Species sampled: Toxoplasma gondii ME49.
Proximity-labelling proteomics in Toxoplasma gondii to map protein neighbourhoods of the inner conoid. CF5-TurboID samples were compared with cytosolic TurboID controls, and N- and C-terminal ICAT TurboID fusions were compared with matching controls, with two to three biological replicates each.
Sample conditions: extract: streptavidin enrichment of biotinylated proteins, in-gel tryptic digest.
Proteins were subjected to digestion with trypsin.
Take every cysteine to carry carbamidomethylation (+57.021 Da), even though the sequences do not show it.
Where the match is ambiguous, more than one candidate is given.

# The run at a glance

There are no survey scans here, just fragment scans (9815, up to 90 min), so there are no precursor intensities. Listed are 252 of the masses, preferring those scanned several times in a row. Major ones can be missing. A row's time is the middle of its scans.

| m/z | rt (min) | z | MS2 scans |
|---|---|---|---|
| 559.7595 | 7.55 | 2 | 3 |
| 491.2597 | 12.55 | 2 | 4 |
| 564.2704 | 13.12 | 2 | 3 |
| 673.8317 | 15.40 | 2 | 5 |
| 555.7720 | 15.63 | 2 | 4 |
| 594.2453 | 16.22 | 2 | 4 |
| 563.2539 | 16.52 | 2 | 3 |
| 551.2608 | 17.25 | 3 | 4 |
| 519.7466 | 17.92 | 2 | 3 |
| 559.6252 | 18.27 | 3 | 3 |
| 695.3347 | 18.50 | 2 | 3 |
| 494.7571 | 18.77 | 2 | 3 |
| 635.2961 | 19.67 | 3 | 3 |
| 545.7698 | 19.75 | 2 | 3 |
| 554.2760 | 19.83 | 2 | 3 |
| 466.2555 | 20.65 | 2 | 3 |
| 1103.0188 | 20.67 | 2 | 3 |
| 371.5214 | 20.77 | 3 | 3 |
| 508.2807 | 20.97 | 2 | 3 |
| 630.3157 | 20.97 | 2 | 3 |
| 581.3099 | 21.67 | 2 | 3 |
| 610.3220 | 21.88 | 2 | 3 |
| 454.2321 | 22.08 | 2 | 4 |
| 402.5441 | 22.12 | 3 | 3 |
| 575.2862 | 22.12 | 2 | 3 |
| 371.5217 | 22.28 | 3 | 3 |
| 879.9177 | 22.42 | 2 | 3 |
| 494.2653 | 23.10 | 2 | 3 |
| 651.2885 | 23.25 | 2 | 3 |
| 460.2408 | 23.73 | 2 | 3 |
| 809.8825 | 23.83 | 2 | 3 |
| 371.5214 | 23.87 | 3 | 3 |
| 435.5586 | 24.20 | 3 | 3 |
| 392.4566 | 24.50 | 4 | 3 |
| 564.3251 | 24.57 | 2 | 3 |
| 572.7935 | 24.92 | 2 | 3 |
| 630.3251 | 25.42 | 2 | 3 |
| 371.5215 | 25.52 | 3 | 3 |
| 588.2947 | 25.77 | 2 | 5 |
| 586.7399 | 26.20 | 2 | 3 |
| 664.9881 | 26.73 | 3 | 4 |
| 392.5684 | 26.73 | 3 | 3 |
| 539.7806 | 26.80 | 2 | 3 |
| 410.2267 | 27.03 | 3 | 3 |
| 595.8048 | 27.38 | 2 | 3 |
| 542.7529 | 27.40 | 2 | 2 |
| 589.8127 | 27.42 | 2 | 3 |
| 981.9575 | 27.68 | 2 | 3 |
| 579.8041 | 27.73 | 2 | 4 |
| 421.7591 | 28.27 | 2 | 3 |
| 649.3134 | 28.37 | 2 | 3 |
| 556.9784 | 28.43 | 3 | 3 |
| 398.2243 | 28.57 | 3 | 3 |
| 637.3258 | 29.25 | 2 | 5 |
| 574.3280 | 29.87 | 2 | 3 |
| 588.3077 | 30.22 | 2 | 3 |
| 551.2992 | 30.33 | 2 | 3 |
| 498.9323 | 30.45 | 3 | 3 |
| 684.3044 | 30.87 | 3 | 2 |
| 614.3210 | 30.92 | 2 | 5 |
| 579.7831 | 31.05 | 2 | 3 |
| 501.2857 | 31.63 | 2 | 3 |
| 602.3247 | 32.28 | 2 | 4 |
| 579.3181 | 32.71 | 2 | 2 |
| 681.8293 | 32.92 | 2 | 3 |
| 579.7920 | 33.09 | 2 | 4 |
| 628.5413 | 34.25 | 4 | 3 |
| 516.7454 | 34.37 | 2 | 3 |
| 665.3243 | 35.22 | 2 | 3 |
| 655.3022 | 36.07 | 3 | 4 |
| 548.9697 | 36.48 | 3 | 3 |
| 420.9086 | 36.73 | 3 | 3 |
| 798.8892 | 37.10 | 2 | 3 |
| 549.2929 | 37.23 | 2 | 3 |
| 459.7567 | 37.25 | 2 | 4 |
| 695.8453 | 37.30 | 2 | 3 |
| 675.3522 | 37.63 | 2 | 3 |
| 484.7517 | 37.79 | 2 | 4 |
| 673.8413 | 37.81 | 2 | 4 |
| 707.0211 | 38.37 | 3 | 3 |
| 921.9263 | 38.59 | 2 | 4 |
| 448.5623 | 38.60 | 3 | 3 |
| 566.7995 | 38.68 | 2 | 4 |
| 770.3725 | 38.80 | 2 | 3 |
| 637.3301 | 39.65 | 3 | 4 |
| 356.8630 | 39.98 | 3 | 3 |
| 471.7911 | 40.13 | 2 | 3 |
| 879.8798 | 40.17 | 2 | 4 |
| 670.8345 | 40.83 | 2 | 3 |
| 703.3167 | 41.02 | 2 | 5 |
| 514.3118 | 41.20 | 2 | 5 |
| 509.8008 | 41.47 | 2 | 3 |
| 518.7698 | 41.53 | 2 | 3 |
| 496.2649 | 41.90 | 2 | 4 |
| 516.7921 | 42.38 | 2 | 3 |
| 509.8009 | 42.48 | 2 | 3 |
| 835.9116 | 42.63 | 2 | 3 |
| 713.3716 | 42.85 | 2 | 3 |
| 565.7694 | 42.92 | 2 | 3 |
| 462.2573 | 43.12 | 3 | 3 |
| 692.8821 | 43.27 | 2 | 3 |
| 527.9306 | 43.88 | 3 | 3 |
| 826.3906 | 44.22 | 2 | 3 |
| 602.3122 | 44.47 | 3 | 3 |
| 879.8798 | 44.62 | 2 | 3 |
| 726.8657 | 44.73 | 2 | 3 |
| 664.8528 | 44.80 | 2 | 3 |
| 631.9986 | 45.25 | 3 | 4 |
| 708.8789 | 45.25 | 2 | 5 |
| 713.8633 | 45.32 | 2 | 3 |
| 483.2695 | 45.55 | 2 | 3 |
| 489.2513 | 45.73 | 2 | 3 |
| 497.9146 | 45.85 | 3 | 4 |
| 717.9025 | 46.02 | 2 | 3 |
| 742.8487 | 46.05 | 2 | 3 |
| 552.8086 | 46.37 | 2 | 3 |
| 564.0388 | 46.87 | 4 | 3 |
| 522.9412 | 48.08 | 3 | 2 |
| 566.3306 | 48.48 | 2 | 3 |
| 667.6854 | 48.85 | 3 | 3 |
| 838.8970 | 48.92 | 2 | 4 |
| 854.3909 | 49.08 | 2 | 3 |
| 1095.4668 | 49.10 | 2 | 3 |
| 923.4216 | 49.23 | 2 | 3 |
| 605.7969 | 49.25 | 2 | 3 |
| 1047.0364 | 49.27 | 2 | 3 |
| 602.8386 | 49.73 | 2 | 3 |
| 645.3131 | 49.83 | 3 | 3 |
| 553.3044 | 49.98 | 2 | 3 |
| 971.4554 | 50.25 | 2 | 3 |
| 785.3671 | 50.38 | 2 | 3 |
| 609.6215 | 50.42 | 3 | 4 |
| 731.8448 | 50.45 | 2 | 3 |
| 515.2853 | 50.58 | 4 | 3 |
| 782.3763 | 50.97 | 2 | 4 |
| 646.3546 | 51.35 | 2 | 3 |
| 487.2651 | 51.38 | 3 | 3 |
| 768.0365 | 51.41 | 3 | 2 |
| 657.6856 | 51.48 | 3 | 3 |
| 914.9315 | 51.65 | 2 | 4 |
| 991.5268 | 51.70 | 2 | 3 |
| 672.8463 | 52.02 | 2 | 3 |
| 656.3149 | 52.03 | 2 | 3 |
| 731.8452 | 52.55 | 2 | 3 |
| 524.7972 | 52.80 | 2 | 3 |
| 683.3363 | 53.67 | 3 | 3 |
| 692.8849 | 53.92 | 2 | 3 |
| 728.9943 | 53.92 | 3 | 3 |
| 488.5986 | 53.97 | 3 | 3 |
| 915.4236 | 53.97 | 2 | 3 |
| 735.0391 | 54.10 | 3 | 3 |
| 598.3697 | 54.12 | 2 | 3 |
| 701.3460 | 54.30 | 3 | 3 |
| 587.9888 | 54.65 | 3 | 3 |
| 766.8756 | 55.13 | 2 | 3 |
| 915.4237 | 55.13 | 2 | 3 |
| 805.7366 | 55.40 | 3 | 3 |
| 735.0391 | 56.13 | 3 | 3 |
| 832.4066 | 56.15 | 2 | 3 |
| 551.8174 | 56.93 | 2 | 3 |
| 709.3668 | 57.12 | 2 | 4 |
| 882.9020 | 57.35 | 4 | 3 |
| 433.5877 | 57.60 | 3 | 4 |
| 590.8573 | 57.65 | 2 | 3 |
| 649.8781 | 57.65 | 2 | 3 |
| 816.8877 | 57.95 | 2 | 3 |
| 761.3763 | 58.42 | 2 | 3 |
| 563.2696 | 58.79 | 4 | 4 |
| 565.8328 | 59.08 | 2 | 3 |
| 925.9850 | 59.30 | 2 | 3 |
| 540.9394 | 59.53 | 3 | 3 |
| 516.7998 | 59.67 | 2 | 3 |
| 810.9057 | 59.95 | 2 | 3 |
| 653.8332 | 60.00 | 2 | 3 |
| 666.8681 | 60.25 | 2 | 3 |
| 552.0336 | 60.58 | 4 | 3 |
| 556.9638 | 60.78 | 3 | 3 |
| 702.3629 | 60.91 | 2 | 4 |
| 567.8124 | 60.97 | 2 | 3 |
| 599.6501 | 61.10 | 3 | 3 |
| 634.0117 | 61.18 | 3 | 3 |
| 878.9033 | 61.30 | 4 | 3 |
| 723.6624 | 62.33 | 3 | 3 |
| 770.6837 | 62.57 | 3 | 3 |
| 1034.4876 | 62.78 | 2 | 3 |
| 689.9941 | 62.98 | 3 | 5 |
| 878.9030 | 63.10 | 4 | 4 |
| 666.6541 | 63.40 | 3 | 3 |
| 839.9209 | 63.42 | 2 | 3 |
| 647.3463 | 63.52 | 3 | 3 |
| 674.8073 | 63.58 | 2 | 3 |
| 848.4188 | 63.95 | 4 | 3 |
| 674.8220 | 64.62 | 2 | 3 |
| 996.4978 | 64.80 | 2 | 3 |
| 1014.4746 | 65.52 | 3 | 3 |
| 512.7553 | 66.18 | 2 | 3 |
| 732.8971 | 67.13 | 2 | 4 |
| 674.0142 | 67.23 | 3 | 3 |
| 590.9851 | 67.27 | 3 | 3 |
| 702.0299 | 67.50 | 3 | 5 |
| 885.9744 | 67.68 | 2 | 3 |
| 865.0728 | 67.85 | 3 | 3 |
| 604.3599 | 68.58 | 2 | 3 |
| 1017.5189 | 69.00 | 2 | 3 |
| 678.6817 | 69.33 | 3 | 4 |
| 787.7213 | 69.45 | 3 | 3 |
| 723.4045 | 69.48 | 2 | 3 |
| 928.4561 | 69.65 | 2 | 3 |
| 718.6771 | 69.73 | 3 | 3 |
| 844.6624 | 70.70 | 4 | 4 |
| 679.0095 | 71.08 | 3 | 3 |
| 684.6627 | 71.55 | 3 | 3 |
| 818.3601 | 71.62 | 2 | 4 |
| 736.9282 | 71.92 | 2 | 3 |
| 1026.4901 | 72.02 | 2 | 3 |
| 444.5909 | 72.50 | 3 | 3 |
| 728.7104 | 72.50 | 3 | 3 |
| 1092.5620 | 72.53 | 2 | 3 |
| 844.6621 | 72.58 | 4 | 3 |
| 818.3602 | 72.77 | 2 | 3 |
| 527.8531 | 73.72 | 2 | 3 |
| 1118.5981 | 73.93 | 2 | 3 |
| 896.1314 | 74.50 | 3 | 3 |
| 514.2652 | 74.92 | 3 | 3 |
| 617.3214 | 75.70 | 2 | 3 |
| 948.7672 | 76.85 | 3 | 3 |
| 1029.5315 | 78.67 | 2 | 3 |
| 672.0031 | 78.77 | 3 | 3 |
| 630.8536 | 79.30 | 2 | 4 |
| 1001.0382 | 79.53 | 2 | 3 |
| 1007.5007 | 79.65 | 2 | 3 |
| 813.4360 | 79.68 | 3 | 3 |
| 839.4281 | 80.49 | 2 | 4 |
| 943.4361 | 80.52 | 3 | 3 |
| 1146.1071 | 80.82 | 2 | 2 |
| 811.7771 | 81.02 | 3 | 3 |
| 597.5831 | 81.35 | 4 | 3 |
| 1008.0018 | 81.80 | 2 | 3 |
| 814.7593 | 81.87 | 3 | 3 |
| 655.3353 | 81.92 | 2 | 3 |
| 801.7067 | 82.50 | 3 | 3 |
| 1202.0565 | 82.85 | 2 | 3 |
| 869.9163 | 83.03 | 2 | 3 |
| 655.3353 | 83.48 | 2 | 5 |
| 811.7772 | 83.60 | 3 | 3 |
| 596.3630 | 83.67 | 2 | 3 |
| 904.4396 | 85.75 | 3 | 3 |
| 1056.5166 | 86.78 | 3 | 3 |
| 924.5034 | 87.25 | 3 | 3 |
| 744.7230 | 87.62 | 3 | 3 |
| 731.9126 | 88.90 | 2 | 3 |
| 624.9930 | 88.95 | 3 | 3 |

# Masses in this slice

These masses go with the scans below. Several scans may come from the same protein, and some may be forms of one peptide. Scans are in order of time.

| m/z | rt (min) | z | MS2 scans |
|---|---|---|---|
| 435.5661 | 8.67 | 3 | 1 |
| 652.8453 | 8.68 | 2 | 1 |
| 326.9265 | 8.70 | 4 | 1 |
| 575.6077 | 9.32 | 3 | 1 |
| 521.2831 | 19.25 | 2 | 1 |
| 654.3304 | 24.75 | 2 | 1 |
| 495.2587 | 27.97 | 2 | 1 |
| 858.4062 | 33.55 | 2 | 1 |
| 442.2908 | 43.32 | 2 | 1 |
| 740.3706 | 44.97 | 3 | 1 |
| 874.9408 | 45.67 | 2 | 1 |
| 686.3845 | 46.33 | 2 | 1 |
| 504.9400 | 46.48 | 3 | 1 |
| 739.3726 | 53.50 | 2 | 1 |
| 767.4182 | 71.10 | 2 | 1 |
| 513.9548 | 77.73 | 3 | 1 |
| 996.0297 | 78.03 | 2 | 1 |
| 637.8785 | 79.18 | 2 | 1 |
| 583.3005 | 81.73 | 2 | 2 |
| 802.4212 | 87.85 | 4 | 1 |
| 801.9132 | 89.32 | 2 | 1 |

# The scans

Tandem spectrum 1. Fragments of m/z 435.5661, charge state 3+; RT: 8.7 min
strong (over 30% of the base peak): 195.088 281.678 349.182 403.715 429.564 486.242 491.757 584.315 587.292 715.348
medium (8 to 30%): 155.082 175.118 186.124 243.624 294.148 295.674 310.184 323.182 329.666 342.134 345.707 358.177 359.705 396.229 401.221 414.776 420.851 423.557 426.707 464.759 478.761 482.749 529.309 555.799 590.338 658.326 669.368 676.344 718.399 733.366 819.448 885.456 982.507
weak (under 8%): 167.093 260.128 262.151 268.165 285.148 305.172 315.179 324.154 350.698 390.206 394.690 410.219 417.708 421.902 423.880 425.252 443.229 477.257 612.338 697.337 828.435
Fragment assignments: 175.118 = y1; 262.151 = y2; 349.182 = y3; 486.242 = y4; 243.624 = y4 2+; 587.292 = y5; 294.148 = y5 2+; 658.326 = y6; 329.666 = y6 2+; 715.348 = y7; 358.177 = y7 2+; 828.435 = y8; 885.456 = y9; 443.229 = y9 2+; 982.507 = y10; 491.757 = y10 2+; 555.799 = y11 2+; 584.315 = y12 2+; 195.088 = b2; 323.182 = b3; 477.257 = b5; 590.338 = b6; 295.674 = b6 2+; 718.399 = b8; 359.705 = b8 2+; 819.448 = b9; 478.761 = b10 2+; 697.337 = y7-H2O; 482.749 = y10-H2O 2+; 305.172 = b3-H2O; 315.179 = b7-H2O 2+; 350.698 = b8-H2O 2+; 401.221 = b9-H2O 2+; 167.093 = a2; 429.564 = prec-H2O 3+; 155.082 = PG internal; 186.124 = GK internal; 268.165 = PGI internal
ID: HGKPGIGATHSSR
Confidence: 0.99

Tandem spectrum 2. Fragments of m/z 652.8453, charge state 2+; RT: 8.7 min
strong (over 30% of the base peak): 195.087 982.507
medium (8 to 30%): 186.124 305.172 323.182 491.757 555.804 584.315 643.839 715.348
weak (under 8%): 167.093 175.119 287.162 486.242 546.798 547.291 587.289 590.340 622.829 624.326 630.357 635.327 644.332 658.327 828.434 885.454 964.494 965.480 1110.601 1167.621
The same neutral mass as scan 1, at another charge and at about the same time. The peaks in common include scan 1's y6, y7, y8, y9, y10, y10 2+, y11 2+ and y12 2+.
Fragment assignments: 175.119 = y1; 486.242 = y4; 587.289 = y5; 658.327 = y6; 715.348 = y7; 828.434 = y8; 885.454 = y9; 982.507 = y10; 491.757 = y10 2+; 1110.601 = y11; 555.804 = y11 2+; 1167.621 = y12; 584.315 = y12 2+; 195.087 = b2; 323.182 = b3; 590.340 = b6; 964.494 = y10-H2O; 965.480 = y10-NH3; 546.798 = y11-H2O 2+; 547.291 = y11-NH3 2+; 305.172 = b3-H2O; 287.162 = b6-NH3 2+; 167.093 = a2; 643.839 = prec-H2O 2+; 644.332 = prec-NH3 2+; 186.124 = GK internal
ID: HGKPGIGATHSSR
Confidence: 0.99

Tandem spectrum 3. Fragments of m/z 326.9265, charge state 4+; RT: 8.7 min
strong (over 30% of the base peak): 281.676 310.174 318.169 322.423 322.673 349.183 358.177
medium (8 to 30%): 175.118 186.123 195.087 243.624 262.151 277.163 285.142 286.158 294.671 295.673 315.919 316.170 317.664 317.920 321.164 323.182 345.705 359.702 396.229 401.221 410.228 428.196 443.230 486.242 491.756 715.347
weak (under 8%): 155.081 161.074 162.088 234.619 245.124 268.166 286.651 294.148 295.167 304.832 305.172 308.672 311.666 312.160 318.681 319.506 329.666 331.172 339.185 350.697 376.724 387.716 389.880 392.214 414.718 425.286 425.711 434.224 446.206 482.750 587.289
Same neutral mass as scan 1, in a different charge state and at about the same time. Recurring here: that scan's y4 2+, y5, y5 2+, y6 2+, y7, y7 2+, y9 2+ and y10 2+.
Fragment assignments: 175.118 = y1; 262.151 = y2; 349.183 = y3; 486.242 = y4; 243.624 = y4 2+; 587.289 = y5; 294.148 = y5 2+; 329.666 = y6 2+; 715.347 = y7; 358.177 = y7 2+; 414.718 = y8 2+; 443.230 = y9 2+; 491.756 = y10 2+; 389.880 = y12 3+; 195.087 = b2; 323.182 = b3; 295.673 = b6 2+; 359.702 = b8 2+; 410.228 = b9 2+; 319.506 = b10 3+; 245.124 = y2-NH3; 331.172 = y3-H2O; 234.619 = y4-H2O 2+; 285.142 = y5-H2O 2+; 434.224 = y9-H2O 2+; 482.750 = y10-H2O 2+; 305.172 = b3-H2O; 350.697 = b8-H2O 2+; 401.221 = b9-H2O 2+; 322.423 = prec-H2O 4+; 155.081 = PG internal; 186.123 = GK internal; 268.166 = PGI internal; 322.673 = prec-H2O 4+ isotope
ID: HGKPGIGATHSSR
Confidence: 0.99

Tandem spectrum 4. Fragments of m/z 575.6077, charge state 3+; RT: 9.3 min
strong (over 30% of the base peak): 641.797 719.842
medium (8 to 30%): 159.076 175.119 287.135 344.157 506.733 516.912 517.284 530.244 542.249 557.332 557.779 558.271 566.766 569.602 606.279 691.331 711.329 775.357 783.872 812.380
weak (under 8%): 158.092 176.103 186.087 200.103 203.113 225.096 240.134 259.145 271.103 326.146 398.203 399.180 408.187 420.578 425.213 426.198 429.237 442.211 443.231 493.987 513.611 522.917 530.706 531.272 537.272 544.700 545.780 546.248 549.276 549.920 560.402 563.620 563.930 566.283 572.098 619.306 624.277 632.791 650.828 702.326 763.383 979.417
Fragment assignments: 175.119 = y1; 517.284 = y4; 259.145 = y4 2+; 442.211 = y8 2+; 506.733 = y9 2+; 542.249 = y10 2+; 606.279 = y11 2+; 641.797 = y12 2+; 691.331 = y13 2+; 719.842 = y14 2+; 783.872 = y15 2+; 522.917 = y15 3+; 812.380 = y16 2+; 159.076 = b2; 287.135 = b3; 344.157 = b4; 711.329 = b15 2+; 158.092 = y1-NH3; 632.791 = y12-H2O 2+; 775.357 = y15-NH3 2+; 326.146 = b4-H2O; 425.213 = b5-H2O; 426.198 = b5-NH3; 702.326 = b15-H2O 2+; 569.602 = prec-H2O 3+; 186.087 = GQ internal; 200.103 = AQ internal
ID: TGQGVAQAEGHGDRGER
Confidence: 0.99

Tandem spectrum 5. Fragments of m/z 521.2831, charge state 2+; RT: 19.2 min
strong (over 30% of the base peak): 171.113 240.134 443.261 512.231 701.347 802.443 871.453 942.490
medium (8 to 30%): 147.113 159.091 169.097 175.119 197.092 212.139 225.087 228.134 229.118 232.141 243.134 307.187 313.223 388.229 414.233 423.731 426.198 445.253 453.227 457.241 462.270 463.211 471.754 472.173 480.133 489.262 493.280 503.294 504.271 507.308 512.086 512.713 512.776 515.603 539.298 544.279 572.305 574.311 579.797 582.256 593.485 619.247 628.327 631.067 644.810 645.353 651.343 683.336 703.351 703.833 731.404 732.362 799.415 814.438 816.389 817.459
Fragment assignments: 147.113 = y1; 443.261 = y4; 572.305 = y5; 701.347 = y6; 814.438 = y7; 871.453 = y8; 942.490 = y9; 471.754 = y9 2+; 171.113 = b2; 228.134 = b3; 683.336 = y6-H2O; 426.198 = EPAQ internal
ID: VAGLEEPAQK
Confidence: 0.99

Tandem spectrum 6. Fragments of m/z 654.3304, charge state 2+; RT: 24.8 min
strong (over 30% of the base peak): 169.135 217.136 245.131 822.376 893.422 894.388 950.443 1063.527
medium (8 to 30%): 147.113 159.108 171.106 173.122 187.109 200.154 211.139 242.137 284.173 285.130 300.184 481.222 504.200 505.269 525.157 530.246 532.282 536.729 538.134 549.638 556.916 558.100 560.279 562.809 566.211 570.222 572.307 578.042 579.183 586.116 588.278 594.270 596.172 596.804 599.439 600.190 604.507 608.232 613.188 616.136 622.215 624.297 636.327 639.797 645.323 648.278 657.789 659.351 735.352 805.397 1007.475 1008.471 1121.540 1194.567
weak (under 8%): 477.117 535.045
Fragment assignments: 147.113 = y1; 735.352 = y6; 893.422 = y8; 950.443 = y9; 1063.527 = y10; 1194.567 = y11; 245.131 = b2; 217.136 = a2; 645.323 = prec-H2O 2+
ID: IMIGASTETEQK
Confidence: 0.99

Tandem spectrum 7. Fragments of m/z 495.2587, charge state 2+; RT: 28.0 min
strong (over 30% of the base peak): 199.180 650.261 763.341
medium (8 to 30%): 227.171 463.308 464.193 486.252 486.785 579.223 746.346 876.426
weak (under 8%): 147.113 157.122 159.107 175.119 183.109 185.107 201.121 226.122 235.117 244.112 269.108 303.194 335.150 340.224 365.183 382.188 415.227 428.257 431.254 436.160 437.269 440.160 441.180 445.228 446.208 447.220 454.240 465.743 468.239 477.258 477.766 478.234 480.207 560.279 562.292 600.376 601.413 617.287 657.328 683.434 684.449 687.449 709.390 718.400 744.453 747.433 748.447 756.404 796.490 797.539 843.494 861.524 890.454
Fragment assignments: 175.119 = y1; 335.150 = y2; 464.193 = y3; 579.223 = y4; 650.261 = y5; 763.341 = y6; 876.426 = y7; 199.180 = a2; 486.252 = prec-H2O 2+
ID: LILADECR
Confidence: 0.99

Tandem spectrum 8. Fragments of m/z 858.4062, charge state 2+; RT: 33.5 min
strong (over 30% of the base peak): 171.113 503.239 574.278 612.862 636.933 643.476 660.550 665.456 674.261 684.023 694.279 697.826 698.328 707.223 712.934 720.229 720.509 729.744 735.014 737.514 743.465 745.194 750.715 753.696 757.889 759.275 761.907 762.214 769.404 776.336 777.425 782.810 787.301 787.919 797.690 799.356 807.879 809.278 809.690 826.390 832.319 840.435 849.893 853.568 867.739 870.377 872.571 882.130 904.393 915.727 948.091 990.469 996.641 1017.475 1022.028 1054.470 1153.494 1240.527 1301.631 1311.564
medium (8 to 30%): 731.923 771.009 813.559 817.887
Fragment assignments: 503.239 = y4; 574.278 = y5; 776.336 = y7; 904.393 = y8; 1017.475 = y9; 1301.631 = y12; 807.879 = y15 2+; 171.113 = a2; 849.893 = prec-NH3 2+
ID: TPSEGNLIQSDAPCAR
Confidence: 0.90

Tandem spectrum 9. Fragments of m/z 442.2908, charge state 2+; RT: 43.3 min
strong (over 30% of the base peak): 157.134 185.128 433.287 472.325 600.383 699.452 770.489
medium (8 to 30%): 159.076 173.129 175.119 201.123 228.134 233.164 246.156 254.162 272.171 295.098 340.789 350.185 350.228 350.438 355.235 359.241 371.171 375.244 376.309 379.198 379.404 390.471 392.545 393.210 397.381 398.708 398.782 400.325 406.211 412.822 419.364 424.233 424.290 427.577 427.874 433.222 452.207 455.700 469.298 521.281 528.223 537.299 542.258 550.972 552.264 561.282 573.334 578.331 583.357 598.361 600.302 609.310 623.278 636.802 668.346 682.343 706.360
Fragment assignments: 175.119 = y1; 246.156 = y2; 359.241 = y3; 472.325 = y4; 600.383 = y5; 699.452 = y6; 350.228 = y6 2+; 770.489 = y7; 185.128 = b2; 583.357 = y5-NH3; 157.134 = a2; 433.287 = prec-H2O 2+; 228.134 = VQ internal; 355.235 = QLL internal
ID: LAVQLLAR
Confidence: 0.99

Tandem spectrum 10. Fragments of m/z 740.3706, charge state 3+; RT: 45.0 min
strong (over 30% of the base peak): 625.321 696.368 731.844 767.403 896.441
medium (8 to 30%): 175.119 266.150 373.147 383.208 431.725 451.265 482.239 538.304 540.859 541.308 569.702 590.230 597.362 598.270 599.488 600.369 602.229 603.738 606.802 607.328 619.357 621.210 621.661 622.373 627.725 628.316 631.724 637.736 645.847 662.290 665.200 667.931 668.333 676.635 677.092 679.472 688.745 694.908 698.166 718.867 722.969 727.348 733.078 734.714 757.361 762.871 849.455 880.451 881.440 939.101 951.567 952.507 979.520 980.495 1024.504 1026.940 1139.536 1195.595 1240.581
Fragment assignments: 175.119 = y1; 451.265 = y3; 538.304 = y4; 767.403 = y7; 896.441 = y8; 1024.504 = y9; 1139.536 = y10; 1240.581 = y11; 696.368 = b6; 880.451 = b8; 979.520 = b9; 1195.595 = b11; 431.725 = b8-H2O 2+
ID: AEREPLPSVTDQEAASSLYR
Confidence: 0.99

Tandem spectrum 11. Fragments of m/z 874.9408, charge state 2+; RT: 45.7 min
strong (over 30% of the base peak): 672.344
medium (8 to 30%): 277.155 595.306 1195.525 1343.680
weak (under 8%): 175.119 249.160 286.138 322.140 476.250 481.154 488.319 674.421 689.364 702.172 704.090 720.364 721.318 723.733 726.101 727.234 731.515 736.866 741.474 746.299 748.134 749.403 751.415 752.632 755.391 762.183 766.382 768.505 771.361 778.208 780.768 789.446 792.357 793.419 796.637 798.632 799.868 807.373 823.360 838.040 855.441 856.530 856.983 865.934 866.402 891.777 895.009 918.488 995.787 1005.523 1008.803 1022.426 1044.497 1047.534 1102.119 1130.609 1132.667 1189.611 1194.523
Fragment assignments: 175.119 = y1; 488.319 = y4; 674.421 = y6; 789.446 = y7; 918.488 = y8; 1005.523 = y9; 1189.611 = y11; 595.306 = y11 2+; 1343.680 = y13; 672.344 = y13 2+; 736.866 = y14 2+; 277.155 = b2; 249.160 = a2; 865.934 = prec-H2O 2+
ID: LYEPGPSSEDSVTVIR
Confidence: 0.99

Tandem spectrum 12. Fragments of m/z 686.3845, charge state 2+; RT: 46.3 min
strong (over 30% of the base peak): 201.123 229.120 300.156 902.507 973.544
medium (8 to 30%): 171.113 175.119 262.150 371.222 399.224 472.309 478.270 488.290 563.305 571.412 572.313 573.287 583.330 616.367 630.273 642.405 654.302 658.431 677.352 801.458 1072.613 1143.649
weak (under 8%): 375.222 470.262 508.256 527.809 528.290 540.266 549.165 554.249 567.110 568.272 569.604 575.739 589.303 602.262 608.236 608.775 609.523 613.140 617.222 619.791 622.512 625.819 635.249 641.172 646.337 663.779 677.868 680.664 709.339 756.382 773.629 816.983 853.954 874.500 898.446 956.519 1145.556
Fragment assignments: 175.119 = y1; 262.150 = y2; 801.458 = y7; 902.507 = y8; 973.544 = y9; 1072.613 = y10; 1143.649 = y11; 229.120 = b2; 300.156 = b3; 399.224 = b4; 470.262 = b5; 756.382 = b8; 956.519 = y9-NH3; 478.270 = y9-H2O 2+; 527.809 = y10-H2O 2+; 201.123 = a2; 677.868 = prec-NH3 2+; 171.113 = AV internal
ID: DIAVATNAQLISR
Confidence: 0.99

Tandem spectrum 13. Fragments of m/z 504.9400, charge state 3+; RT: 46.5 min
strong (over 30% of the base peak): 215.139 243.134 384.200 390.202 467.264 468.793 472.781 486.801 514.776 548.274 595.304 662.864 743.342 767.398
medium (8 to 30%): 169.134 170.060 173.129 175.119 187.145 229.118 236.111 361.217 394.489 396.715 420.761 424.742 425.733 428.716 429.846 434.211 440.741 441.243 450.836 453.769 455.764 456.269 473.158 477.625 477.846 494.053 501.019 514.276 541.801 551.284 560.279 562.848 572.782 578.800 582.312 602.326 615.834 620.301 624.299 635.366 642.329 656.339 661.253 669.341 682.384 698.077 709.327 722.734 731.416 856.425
Fragment assignments: 175.119 = y1; 743.342 = y6; 856.425 = y7; 428.716 = y7 2+; 541.801 = y9 2+; 662.864 = y11 2+
ID: STLELLLSEHSQR
Confidence: 0.90

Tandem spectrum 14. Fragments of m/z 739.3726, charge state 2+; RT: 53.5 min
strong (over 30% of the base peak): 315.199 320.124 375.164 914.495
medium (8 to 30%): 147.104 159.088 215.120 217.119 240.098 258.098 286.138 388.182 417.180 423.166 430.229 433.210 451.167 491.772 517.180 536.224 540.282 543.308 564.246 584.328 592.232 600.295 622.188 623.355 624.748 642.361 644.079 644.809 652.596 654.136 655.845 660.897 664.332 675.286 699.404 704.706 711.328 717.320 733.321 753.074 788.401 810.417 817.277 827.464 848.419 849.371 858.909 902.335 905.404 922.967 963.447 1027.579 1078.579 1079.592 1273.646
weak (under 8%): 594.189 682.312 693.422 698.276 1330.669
Fragment assignments: 315.199 = y3; 430.229 = y4; 699.404 = y7; 827.464 = y8; 914.495 = y9; 1027.579 = y10; 1273.646 = y12; 1330.669 = y13; 320.124 = b3; 451.167 = b4; 564.246 = b5; 417.180 = GDMI internal
ID: FGDMISQGVIDPAK
Confidence: 0.99

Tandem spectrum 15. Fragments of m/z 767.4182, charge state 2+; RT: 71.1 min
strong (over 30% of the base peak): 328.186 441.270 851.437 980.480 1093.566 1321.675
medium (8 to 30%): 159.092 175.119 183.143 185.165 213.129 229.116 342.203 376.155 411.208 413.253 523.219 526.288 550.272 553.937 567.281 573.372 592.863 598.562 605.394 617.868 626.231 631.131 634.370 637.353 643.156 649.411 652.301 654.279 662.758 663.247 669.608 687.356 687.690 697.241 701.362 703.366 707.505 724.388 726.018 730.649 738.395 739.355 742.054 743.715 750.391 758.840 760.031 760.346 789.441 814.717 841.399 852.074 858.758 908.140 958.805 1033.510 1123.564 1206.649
Fragment assignments: 175.119 = y1; 550.272 = y4; 750.391 = y6; 851.437 = y7; 980.480 = y8; 1093.566 = y9; 1206.649 = y10; 1321.675 = y11; 328.186 = b3; 441.270 = b4; 185.165 = a2; 342.203 = DLI internal
ID: IVDLIETSINNFR
Confidence: 0.99

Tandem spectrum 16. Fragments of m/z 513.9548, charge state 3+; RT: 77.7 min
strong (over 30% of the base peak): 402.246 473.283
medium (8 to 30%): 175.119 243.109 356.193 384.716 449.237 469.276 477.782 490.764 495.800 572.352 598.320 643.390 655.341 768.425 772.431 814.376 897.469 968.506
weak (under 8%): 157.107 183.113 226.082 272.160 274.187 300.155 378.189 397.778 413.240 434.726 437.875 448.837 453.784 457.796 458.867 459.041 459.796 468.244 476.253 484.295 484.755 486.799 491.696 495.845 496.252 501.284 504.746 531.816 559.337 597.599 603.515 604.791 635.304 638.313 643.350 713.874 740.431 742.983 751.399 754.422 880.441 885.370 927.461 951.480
Fragment assignments: 175.119 = y1; 274.187 = y2; 402.246 = y4; 473.283 = y5; 572.352 = y6; 643.390 = y7; 772.431 = y8; 243.109 = b2; 356.193 = b3; 469.276 = b4; 598.320 = b5; 655.341 = b6; 768.425 = b7; 897.469 = b8; 968.506 = b9; 157.107 = y1-H2O; 754.422 = y8-H2O; 226.082 = b2-NH3; 638.313 = b6-NH3; 751.399 = b7-NH3; 880.441 = b8-NH3; 951.480 = b9-NH3; 740.431 = a7; 300.155 = LEG internal; 413.240 = LLEG internal
ID: NQLLEGIEAVAGAVR
Confidence: 0.99

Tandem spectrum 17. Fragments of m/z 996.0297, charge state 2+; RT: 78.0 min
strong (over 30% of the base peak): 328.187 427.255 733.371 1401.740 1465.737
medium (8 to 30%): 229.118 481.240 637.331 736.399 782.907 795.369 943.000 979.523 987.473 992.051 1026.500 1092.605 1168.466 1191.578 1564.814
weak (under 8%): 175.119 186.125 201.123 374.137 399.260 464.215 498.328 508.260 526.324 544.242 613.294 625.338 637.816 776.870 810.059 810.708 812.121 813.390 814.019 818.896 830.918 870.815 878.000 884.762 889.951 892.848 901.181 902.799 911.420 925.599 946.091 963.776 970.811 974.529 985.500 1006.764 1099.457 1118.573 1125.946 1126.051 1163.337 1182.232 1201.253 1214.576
Fragment assignments: 481.240 = y4; 637.331 = y6; 736.399 = y7; 979.523 = y10; 1092.605 = y11; 1465.737 = y14; 733.371 = y14 2+; 1564.814 = y15; 782.907 = y15 2+; 229.118 = b2; 328.187 = b3; 427.255 = b4; 526.324 = b5; 186.125 = y2-H2O; 464.215 = y4-NH3; 1401.740 = y14-CH4SO; 201.123 = a2; 399.260 = a4; 498.328 = a5; 374.137 = PEM(+15.99) internal; 544.242 = PEM(+15.99)IG internal
ID: DLVVVPEM(+15.99)IGSVVGVYNGK
Confidence: 0.99

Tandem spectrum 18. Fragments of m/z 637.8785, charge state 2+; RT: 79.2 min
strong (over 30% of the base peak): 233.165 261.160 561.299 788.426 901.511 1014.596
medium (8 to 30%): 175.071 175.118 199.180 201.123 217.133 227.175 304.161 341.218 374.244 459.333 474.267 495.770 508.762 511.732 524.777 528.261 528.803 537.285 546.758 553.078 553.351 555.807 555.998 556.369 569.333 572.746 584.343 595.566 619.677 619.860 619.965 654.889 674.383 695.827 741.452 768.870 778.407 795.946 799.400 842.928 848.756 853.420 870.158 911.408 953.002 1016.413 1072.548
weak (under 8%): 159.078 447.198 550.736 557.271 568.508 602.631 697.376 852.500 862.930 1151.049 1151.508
Fragment assignments: 175.118 = y1; 304.161 = y2; 474.267 = y4; 561.299 = y5; 674.383 = y6; 788.426 = y7; 901.511 = y8; 1014.596 = y9; 261.160 = b2; 374.244 = b3; 584.343 = b5-NH3; 233.165 = a2; 199.180 = LL-CO internal; 201.123 = LS internal; 227.175 = LL internal; 341.218 = LLN internal
ID: FLLLNLSGLER
Confidence: 0.99

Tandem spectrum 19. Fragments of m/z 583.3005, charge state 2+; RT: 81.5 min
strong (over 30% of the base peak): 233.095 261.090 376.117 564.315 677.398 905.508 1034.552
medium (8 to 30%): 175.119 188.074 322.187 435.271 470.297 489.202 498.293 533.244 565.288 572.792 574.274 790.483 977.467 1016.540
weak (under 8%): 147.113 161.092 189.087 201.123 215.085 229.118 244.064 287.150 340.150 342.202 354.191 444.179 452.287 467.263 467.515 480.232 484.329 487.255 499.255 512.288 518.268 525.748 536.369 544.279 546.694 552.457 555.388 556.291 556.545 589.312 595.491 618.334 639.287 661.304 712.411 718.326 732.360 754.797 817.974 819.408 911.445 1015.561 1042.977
Fragment assignments: 175.119 = y1; 322.187 = y2; 435.271 = y3; 564.315 = y4; 677.398 = y5; 790.483 = y6; 905.508 = y7; 1034.552 = y8; 261.090 = b2; 376.117 = b3; 489.202 = b4; 1016.540 = y8-H2O; 233.095 = a2; 201.123 = DL-CO internal; 229.118 = DL internal; 342.202 = DLL internal
ID: MEDLLELFR
Confidence: 0.99

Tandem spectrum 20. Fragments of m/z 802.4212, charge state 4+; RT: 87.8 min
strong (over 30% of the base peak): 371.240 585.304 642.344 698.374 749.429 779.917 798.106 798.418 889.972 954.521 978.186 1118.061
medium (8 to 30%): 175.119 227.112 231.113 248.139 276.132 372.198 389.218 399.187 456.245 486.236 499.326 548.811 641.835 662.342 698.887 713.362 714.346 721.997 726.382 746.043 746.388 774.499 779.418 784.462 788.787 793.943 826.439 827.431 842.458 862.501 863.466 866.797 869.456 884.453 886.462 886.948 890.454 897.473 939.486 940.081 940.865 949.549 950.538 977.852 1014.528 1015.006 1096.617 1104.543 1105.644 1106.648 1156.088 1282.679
Fragment assignments: 175.119 = y1; 371.240 = y3; 499.326 = y4; 749.429 = y6; 862.501 = y7; 949.549 = y8; 1096.617 = y9; 548.811 = y9 2+; 1282.679 = y11; 641.835 = y11 2+; 698.374 = y12 2+; 779.917 = y13 2+; 889.972 = y15 2+; 939.486 = y16 2+; 713.362 = y18 3+; 1118.061 = y19 2+; 977.852 = y25 3+; 276.132 = b2; 389.218 = b3; 372.198 = b3-NH3; 486.236 = b4-NH3; 585.304 = b5-NH3; 714.346 = b6-NH3; 826.439 = b7-H2O; 827.431 = b7-NH3; 248.139 = a2; 456.245 = INVE internal; 978.186 = y25 3+ isotope
ID: QFINVEIKPEMVGYYLGEFSISYKPVR
Confidence: 0.99

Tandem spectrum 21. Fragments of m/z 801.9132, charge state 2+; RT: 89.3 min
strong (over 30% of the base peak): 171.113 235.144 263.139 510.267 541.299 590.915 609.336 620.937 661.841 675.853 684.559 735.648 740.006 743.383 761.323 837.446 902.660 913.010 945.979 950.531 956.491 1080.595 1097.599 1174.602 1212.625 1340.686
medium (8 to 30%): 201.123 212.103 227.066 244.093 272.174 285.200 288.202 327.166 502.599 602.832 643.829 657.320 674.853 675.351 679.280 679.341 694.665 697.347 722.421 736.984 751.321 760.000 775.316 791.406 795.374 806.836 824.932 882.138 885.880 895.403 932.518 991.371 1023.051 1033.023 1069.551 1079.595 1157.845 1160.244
Fragment assignments: 510.267 = y4; 609.336 = y5; 722.421 = y6; 837.446 = y7; 950.531 = y8; 1097.599 = y9; 1212.625 = y10; 1340.686 = y11; 263.139 = b2; 932.518 = y8-H2O; 1079.595 = y9-H2O; 661.841 = y11-H2O 2+; 235.144 = a2; 1080.595 = y9-H2O isotope
ID: YVQDFLDIVSTFR
Confidence: 0.99

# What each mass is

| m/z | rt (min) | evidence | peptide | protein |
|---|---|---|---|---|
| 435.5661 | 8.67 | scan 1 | HGKPGIGATHSSR | Ribosomal protein RPS15 (A0A7J6K8A0) |
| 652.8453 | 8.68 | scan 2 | HGKPGIGATHSSR | Ribosomal protein RPS15 (A0A7J6K8A0) |
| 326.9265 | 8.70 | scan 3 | HGKPGIGATHSSR | Ribosomal protein RPS15 (A0A7J6K8A0) |
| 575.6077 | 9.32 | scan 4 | TGQGVAQAEGHGDRGER | 1-phosphatidylinositol 4-kinase (A0A125YNS4) |
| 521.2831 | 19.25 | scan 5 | VAGLEEPAQK | 1-phosphatidylinositol 4-kinase (A0A125YNS4) |
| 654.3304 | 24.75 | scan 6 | IMIGASTETEQK | Chaperonin cpn60, putative (A0A125YM67) |
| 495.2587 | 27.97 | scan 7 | LILADECR | Chaperonin cpn60, putative (A0A125YM67) |
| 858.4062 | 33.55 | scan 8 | TPSEGNLIQSDAPCAR | Uncharacterized protein (S8F1A2) |
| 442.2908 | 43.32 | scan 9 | LAVQLLAR | Leucine rich repeat-containing protein (S8GJQ0) |
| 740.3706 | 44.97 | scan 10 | AEREPLPSVTDQEAASSLYR | 1-phosphatidylinositol 4-kinase (A0A125YNS4) |
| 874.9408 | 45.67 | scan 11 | LYEPGPSSEDSVTVIR | 1-phosphatidylinositol 4-kinase (A0A125YNS4) |
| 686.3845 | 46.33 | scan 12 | DIAVATNAQLISR | Chaperonin cpn60, putative (A0A125YM67) |
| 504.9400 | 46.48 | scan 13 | STLELLLSEHSQR | Leucine rich repeat-containing protein (S8GJQ0) |
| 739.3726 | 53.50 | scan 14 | FGDMISQGVIDPAK | Chaperonin cpn60, putative (A0A125YM67) |
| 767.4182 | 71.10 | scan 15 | IVDLIETSINNFR | 1-phosphatidylinositol 4-kinase (A0A125YNS4) |
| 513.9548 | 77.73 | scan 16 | NQLLEGIEAVAGAVR | Chaperonin cpn60, putative (A0A125YM67) |
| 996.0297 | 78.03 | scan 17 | DLVVVPEM(+15.99)IGSVVGVYNGK | Ribosomal protein RPS15 (A0A7J6K8A0) |
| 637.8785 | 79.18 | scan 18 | FLLLNLSGLER | Leucine rich repeat-containing protein (S8GJQ0) |
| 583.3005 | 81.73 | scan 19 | MEDLLELFR | Ribosomal protein RPS15 (A0A7J6K8A0) |
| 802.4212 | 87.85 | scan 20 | QFINVEIKPEMVGYYLGEFSISYKPVR | Ribosomal protein RPS15 (A0A7J6K8A0) |
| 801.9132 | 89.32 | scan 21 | YVQDFLDIVSTFR | Uncharacterized protein (S8F1A2) |

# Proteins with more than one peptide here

- Scans 1, 2, 3, 17, 19 and 20: 4 peptides of Ribosomal protein RPS15 (TGRH88_024580, A0A7J6K8A0). These scans cover residues 35-43 and 87-145 of its 150 residues.
- Scans 4, 5, 10, 11 and 15: 5 peptides of 1-phosphatidylinositol 4-kinase (TGME49_296010, A0A125YNS4). These scans cover residues 441-450, 587-606, 735-751, 1086-1101 and 1556-1568 of its 1583 residues.
- Scans 6, 7, 12, 14 and 16: 5 peptides of Chaperonin cpn60, putative (TGME49_240600, A0A125YM67). These scans cover residues 99-121, 384-396, 472-483 and 612-625 of its 667 residues.
- Scans 8 and 21: 2 peptides of Uncharacterized protein (TGME49_259880, S8F1A2). These scans cover residues 474-486 and 522-537 of its 776 residues.
- Scans 9, 13 and 18: 3 peptides of Leucine rich repeat-containing protein (TGME49_222660, S8GJQ0). These scans cover residues 687-694, 809-819 and 1313-1325 of its 1705 residues.